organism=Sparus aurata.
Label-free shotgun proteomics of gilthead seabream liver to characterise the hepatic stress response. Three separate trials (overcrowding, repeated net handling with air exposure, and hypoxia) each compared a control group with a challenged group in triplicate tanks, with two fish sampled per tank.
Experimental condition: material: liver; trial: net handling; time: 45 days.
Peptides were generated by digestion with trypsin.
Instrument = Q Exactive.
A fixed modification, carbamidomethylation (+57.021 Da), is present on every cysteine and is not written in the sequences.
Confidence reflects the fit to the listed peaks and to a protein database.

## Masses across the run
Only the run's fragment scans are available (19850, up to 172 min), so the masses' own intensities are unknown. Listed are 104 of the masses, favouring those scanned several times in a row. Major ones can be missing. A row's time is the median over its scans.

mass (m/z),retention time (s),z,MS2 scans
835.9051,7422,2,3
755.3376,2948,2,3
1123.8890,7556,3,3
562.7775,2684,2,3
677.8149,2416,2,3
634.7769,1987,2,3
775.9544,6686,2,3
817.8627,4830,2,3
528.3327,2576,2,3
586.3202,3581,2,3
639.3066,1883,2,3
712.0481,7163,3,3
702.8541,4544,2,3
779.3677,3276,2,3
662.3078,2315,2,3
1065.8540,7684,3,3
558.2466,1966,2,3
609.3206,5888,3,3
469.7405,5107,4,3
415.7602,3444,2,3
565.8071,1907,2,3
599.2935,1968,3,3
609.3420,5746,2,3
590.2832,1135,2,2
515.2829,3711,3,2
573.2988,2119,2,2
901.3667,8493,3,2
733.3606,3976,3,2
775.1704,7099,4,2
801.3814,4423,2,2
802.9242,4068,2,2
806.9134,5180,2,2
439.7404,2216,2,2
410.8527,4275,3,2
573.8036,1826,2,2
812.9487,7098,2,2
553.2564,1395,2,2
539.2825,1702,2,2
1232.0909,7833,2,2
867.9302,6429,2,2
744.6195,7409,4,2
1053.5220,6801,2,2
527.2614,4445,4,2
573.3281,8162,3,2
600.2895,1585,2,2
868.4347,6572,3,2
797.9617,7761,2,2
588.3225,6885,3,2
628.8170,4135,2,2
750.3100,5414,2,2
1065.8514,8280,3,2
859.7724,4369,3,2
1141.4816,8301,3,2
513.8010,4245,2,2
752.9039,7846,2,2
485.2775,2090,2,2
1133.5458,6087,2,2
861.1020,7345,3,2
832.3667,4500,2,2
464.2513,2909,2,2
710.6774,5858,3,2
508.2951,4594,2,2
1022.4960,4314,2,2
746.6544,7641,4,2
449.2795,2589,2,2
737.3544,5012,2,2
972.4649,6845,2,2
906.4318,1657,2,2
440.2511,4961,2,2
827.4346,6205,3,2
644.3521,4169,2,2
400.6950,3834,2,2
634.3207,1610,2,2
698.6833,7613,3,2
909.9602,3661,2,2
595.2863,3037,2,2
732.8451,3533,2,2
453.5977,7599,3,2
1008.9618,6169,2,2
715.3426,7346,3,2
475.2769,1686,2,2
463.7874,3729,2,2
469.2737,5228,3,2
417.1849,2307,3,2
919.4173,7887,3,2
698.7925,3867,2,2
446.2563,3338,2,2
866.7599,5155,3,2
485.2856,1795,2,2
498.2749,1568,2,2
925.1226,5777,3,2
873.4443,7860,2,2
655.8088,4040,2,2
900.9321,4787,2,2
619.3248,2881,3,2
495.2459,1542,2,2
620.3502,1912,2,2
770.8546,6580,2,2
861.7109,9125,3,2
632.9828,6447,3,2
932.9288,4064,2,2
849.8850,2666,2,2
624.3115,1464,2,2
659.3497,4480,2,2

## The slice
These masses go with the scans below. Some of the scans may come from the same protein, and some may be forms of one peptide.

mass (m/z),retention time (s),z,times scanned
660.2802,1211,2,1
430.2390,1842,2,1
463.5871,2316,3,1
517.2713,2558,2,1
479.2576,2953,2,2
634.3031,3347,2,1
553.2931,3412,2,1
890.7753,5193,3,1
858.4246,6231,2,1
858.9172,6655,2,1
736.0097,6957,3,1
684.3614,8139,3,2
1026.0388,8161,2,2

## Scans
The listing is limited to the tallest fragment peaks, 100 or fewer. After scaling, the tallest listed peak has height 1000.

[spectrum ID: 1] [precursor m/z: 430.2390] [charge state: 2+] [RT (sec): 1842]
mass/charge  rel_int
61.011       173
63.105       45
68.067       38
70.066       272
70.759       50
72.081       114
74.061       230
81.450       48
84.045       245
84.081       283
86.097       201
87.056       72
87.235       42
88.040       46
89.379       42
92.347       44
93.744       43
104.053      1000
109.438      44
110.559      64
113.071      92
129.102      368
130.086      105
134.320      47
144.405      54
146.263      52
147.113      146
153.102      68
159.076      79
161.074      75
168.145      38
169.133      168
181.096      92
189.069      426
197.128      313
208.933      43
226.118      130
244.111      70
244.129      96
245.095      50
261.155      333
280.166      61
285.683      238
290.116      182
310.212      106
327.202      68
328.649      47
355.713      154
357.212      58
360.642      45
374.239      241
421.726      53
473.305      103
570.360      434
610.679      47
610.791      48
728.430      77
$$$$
Candidate sequences: {"MGTPVLNK": "confident, 99%"}
From: phosphoenolpyruvate carboxykinase (GTP) (LOC115570473, A0A671VLK4)
Annotated peaks: 147.113 y1; 261.155 y2; 374.239 y3; 473.305 y4; 570.360 y5; 285.683 y5^2+; 728.430 y7; 189.069 b2; 290.116 b3; 129.102 y1-18; 130.086 y1-17; 244.129 y2-17; 357.212 y3-17; 327.202 y6-18^2+; 355.713 y7-18^2+; 161.074 a2; 421.726 prec-17^2+; 159.076 int(GT); 169.133 int(PV-28); 197.128 int(PV); 310.212 int(PVL); 70.066 Imm-P; 72.081 Imm-V; 74.061 Imm-T; 84.081 Imm-K-17; 86.097 Imm-L/I; 87.056 Imm-N; 104.053 Imm-M

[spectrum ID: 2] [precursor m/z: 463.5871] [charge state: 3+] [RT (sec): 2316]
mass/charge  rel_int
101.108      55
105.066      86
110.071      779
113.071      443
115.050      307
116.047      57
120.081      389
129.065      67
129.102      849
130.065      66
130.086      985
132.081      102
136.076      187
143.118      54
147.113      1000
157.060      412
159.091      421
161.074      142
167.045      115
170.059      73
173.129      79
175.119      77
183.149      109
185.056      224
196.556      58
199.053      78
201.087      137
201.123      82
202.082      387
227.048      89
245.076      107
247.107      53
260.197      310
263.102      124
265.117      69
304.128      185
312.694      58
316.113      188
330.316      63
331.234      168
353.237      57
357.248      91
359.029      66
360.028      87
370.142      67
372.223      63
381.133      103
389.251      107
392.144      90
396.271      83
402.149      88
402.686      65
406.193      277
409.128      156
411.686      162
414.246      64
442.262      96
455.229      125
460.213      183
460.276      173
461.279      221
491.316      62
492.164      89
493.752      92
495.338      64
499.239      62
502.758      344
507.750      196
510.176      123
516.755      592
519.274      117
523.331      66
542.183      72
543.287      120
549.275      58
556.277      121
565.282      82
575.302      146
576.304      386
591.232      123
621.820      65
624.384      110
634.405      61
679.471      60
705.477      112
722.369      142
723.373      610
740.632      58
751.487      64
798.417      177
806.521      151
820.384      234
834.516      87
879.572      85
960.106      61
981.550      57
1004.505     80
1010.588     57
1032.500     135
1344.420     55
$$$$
Candidate sequences: {"CQ[Ammonia-loss]HTVGRPLPLK": "leaning, 75%"}
From: phosphoenolpyruvate carboxykinase (GTP) (LOC115570473, A0A671VLK4), if the peptide is right
Annotated peaks: 147.113 y1; 260.197 y2; 357.248 y3; 879.572 y8; 409.128 b3; 510.176 b4; 411.686 b7^2+; 460.213 b8^2+; 1032.500 b9; 516.755 b9^2+; 565.282 b10^2+; 621.820 b11^2+; 129.102 y1-18; 130.086 y1-17; 196.556 b3-17^2+; 492.164 b4-18; 591.232 b5-18; 402.686 b7-18^2+; 507.750 b9-18^2+; 556.277 b10-18^2+; 381.133 a3; 1004.505 a9; 414.246 int(TVGR); 101.108 Imm-K; 110.071 Imm-H

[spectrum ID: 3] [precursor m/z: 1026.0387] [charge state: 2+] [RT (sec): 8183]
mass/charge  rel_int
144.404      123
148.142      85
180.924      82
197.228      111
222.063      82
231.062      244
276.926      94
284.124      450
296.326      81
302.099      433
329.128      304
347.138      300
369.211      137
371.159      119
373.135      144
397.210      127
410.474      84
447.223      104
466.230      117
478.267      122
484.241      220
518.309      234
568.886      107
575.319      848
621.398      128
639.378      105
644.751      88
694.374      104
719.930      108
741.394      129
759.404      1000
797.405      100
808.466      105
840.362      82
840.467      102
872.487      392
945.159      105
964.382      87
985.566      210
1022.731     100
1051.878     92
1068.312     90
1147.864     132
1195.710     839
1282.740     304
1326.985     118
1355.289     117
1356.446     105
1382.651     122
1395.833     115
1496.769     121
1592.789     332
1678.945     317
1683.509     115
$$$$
Candidate sequences: {"DDAAPADLSPILLPSPPAYK": "confident, 99%"}
From: Transketolase (TKTL2, A0A671UQV0)
Annotated peaks: 478.267 y4; 575.319 y5; 759.404 y7; 872.487 y8; 985.566 y9; 1195.710 y11; 1282.740 y12; 1395.833 y13; 1678.945 y16; 231.062 b2; 302.099 b3; 373.135 b4; 741.394 y7-18; 284.124 int(PAD); 397.210 int(PADL); 484.241 int(PADLS); 621.398 int(PILLPS)

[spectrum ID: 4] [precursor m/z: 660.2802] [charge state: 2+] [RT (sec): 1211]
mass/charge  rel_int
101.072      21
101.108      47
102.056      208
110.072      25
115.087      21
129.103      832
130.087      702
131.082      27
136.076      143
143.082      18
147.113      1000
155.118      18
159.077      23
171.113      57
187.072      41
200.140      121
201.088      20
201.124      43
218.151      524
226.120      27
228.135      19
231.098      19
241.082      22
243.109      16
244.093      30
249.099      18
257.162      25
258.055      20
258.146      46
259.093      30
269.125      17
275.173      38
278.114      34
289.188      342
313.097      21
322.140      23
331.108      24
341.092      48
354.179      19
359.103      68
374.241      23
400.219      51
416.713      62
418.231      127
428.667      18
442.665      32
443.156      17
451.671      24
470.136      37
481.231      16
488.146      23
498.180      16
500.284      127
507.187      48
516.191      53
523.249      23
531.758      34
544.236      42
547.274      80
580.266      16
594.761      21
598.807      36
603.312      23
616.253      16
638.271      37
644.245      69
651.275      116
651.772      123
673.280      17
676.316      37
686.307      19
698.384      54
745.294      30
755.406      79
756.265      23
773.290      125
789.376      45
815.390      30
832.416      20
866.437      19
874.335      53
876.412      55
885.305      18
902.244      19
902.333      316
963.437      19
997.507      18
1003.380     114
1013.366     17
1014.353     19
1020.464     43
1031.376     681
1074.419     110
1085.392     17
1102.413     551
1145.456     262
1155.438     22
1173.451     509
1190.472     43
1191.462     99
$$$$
Candidate sequences: {"CN[Ammonia-loss]TEREEEAAK": "fairly confident, 90%"}
From: phosphoenolpyruvate carboxykinase (GTP) (LOC115570473, A0A671VLK4)
Annotated peaks: 147.113 y1; 218.151 y2; 289.188 y3; 418.231 y4; 547.274 y5; 676.316 y6; 832.416 y7; 416.713 y7^2+; 481.231 y8^2+; 531.758 y9^2+; 580.266 y10^2+; 258.055 b2; 359.103 b3; 488.146 b4; 644.245 b5; 773.290 b6; 902.333 b7; 451.671 b7^2+; 1031.376 b8; 516.191 b8^2+; 1102.413 b9; 1173.451 b10; 129.103 y1-18; 130.087 y1-17; 200.140 y2-18; 201.124 y2-17; 400.219 y4-18; 815.390 y7-17; 523.249 y9-17^2+; 341.092 b3-18; 470.136 b4-18; 756.265 b6-17; 885.305 b7-17; 442.665 b7-18^2+; 443.156 b7-17^2+; 1013.366 b8-18; 1014.353 b8-17; 507.187 b8-18^2+; 1085.392 b9-17; 1155.438 b10-18; 331.108 a3; 616.253 a5; 745.294 a6; 874.335 a7; 1003.380 a8; 1074.419 a9; 1145.456 a10; 651.275 prec-18^2+; 651.772 prec-17^2+; 115.087 int(AA-28); 143.082 int(AA); 201.088 int(EA); 231.098 int(TE); 241.082 int(EE-18); 259.093 int(EE); 544.236 int(EREE); 101.108 Imm-K; 102.056 Imm-E

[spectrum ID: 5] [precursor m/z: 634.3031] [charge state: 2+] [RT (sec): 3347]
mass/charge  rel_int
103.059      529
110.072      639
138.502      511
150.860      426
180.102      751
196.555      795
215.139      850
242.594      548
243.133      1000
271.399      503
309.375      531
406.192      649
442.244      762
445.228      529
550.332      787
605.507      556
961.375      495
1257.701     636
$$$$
Candidate sequences: {"LEEACDIYVR": "tentative, 60%"}
From: N-ethylmaleimide-sensitive factor attachment protein, alpha b (NAPA, A0A671XP81), if the peptide is right
Annotated peaks: 550.332 y4; 243.133 b2; 215.139 a2

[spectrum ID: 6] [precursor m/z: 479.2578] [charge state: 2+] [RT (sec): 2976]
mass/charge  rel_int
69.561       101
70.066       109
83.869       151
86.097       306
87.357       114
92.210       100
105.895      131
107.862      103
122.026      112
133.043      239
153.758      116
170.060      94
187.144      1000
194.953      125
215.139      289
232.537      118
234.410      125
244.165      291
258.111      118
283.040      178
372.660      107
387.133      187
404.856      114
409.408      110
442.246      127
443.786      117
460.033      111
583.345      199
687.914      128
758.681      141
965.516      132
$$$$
Candidate sequences: {"TLCPELPK": "fairly confident, 90%"}
From: Transketolase (TKTL2, A0A671UQV0)
Annotated peaks: 244.165 y2; 583.345 y5; 215.139 b2; 187.144 a2; 387.133 int(CPE); 70.066 Imm-P; 86.097 Imm-L/I; 133.043 Imm-C(cam)

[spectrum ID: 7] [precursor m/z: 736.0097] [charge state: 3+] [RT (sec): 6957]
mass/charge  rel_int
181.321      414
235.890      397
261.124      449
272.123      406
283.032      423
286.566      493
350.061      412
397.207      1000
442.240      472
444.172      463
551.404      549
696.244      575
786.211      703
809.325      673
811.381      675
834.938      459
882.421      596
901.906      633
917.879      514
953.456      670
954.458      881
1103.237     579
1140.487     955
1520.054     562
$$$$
Candidate sequences: {"AAEATDDIPYAIAADDAIYSK with a sodium ion in place of a proton (+21.982 Da); the site is not settled": "tentative, 40%"}
From: Protein disulfide-isomerase (P4HB, A0A671TLY7), if the peptide is right
Annotated peaks: 397.207 y3; 811.381 y7; 882.421 y8; 953.456 y9; 272.123 b3; 696.244 b7; 809.325 b8; 1140.487 b11

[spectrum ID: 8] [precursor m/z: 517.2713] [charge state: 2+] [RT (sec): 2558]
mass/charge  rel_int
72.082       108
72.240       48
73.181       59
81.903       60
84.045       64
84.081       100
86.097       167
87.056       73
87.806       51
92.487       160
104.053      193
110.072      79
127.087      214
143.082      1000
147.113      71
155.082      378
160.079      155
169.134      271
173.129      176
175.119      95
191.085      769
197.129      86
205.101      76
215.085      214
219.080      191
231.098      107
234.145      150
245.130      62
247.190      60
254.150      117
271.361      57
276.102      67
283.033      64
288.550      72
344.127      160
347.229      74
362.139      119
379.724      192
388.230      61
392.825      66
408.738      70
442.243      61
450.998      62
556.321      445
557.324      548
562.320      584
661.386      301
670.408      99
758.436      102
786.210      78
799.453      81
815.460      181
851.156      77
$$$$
Candidate sequences: {"SMGPVGSALSK": "confident, 99%"}
From: phosphoenolpyruvate carboxykinase (GTP) (LOC115570473, A0A671VLK4)
Annotated peaks: 147.113 y1; 234.145 y2; 347.229 y3; 562.320 y6; 661.386 y7; 758.436 y8; 379.724 y8^2+; 815.460 y9; 219.080 b2; 276.102 b3; 191.085 a2; 254.150 int(GPV); 72.082 Imm-V; 84.081 Imm-K-17; 86.097 Imm-L/I; 104.053 Imm-M

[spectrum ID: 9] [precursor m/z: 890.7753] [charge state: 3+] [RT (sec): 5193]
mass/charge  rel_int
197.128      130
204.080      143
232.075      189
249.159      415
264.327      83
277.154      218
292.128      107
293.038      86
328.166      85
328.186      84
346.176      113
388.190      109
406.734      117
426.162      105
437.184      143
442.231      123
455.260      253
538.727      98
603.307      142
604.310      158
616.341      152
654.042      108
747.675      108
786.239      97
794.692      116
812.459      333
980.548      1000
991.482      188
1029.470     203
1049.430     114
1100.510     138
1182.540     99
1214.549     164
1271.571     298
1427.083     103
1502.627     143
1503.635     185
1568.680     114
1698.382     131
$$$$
Candidate sequences: {"SESETEDTAVSPVASSLPAPVVQQNK": "tentative, 60%"}
From: Apoptosis-inducing factor 1, mitochondrial (AIFM1, A0A671W916), if the peptide is right
Annotated peaks: 616.341 y5; 812.459 y7; 406.734 y7^2+; 980.548 y9; 1049.430 b10; 442.231 int(PVASS); 455.260 int(VVQQ)

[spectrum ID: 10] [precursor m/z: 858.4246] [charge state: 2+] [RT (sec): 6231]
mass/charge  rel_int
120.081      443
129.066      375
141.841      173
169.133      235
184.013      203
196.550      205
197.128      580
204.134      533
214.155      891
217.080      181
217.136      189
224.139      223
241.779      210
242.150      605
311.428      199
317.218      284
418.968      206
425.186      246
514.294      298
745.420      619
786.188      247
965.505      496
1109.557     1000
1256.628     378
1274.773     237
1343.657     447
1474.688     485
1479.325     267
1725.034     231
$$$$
Candidate sequences: {"QIMSFGSGYGGNSLLGK": "confident, 99%"}
From: phosphoenolpyruvate carboxykinase (GTP) (LOC115570473, A0A671VLK4)
Annotated peaks: 204.134 y2; 317.218 y3; 745.420 y8; 965.505 y10; 1109.557 y12; 1256.628 y13; 1343.657 y14; 1474.688 y15; 242.150 b2; 224.139 b2-18; 214.155 a2; 120.081 Imm-F

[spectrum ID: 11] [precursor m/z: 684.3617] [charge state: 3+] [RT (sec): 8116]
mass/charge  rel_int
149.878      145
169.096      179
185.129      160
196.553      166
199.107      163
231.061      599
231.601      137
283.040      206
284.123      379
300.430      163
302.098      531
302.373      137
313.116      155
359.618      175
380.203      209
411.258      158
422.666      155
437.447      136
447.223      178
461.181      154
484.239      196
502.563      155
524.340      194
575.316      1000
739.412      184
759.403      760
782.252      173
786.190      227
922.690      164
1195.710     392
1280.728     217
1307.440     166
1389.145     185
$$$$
Same neutral mass as scan 3, in a different charge state. Recurring here: that scan's b2, b3, y5, y7 and y11.
Candidate sequences: {"DDAAPADLSPILLPSPPAYK": "fairly confident, 90%"}
From: Transketolase (TKTL2, A0A671UQV0)
Annotated peaks: 575.316 y5; 759.403 y7; 380.203 y7^2+; 1195.710 y11; 231.061 b2; 302.098 b3; 169.096 int(AP); 284.123 int(PAD); 411.258 int(LSPI); 484.239 int(PADLS)

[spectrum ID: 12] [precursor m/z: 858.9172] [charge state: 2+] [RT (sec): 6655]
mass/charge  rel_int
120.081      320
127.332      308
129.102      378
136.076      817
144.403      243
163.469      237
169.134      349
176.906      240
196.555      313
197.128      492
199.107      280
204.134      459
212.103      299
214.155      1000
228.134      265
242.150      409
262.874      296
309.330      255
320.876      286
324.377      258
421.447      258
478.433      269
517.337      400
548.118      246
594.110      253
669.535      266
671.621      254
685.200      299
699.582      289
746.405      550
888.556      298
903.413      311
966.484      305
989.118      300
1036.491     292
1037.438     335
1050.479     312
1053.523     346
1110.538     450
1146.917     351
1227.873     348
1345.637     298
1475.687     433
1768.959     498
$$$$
Relative to scan 10, this peptide measures about 0.99 Da heavier. The peaks in common include scan 10's b2 and y2. Moved by the same mass: scan 10's y8 to 746.405, y10 to 966.484, y12 to 1110.538, y15 to 1475.687.
Candidate sequences: {"QIMSFGSGYGGN[Deamidated]SLLGK": "fairly confident, 90%"}
From: phosphoenolpyruvate carboxykinase (GTP) (LOC115570473, A0A671VLK4)
Annotated peaks: 204.134 y2; 517.337 y5; 746.405 y8; 966.484 y10; 1053.523 y11; 1110.538 y12; 1475.687 y15; 242.150 b2; 129.102 y1-18; 1036.491 y11-17; 214.155 a2; 120.081 Imm-F; 136.076 Imm-Y

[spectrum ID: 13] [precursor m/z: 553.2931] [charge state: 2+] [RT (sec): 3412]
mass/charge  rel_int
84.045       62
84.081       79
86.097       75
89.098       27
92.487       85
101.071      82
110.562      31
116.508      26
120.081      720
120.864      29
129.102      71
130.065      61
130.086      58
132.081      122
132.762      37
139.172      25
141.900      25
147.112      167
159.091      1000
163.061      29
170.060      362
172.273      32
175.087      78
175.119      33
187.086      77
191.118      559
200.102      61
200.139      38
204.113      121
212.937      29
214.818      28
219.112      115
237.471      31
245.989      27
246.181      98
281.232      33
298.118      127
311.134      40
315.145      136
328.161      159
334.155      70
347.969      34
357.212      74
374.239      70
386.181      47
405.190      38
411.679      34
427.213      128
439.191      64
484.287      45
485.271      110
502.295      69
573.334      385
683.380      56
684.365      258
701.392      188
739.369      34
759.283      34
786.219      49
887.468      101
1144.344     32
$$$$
Candidate sequences: {"AFWQAQQVK": "confident, 99%"}
From: Transketolase (TKTL2, A0A671UQV0)
Annotated peaks: 147.112 y1; 246.181 y2; 374.239 y3; 502.295 y4; 573.334 y5; 701.392 y6; 887.468 y7; 219.112 b2; 405.190 b3; 129.102 y1-18; 130.086 y1-17; 357.212 y3-17; 484.287 y4-18; 485.271 y4-17; 684.365 y6-17; 191.118 a2; 200.102 int(QA); 315.145 int(WQ); 328.161 int(QAQ); 334.155 int(FW); 386.181 int(WQA); 84.045 Imm-Q-17; 84.081 Imm-K-17; 101.071 Imm-Q; 120.081 Imm-F; 159.091 Imm-W

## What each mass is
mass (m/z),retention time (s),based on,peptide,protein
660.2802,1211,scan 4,CN[Ammonia-loss]TEREEEAAK,phosphoenolpyruvate carboxykinase (GTP) (A0A671VLK4)
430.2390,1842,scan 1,MGTPVLNK,phosphoenolpyruvate carboxykinase (GTP) (A0A671VLK4)
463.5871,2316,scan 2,CQ[Ammonia-loss]HTVGRPLPLK (uncertain),"phosphoenolpyruvate carboxykinase (GTP) (A0A671VLK4), if the peptide is right"
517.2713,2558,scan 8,SMGPVGSALSK,phosphoenolpyruvate carboxykinase (GTP) (A0A671VLK4)
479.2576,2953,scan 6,TLCPELPK,TKTL2
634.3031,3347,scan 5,LEEACDIYVR (uncertain),"NAPA, if the peptide is right"
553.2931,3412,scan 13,AFWQAQQVK,TKTL2
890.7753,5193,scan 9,SESETEDTAVSPVASSLPAPVVQQNK (uncertain),"AIFM1, if the peptide is right"
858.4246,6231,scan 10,QIMSFGSGYGGNSLLGK,phosphoenolpyruvate carboxykinase (GTP) (A0A671VLK4)
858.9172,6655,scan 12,QIMSFGSGYGGN[Deamidated]SLLGK,phosphoenolpyruvate carboxykinase (GTP) (A0A671VLK4)
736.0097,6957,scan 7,"AAEATDDIPYAIAADDAIYSK plus a sodium ion in place of a proton (+21.982 Da), site not determined (only a guess)","P4HB, if the peptide is right"
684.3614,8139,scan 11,DDAAPADLSPILLPSPPAYK,TKTL2
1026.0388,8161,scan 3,DDAAPADLSPILLPSPPAYK,TKTL2

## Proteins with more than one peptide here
- Scans 1, 4, 8, 10 and 12: 4 peptides of phosphoenolpyruvate carboxykinase (GTP) (LOC115570473, A0A671VLK4). These scans cover residues 157-167, 188-195, 240-256 and 546-556 of its 627 residues. Scan 2 may belong here too.
- Scans 3, 6, 11 and 13: 3 peptides of Transketolase (TKTL2, A0A671UQV0). These scans cover residues 227-235 and 287-314 of its 626 residues.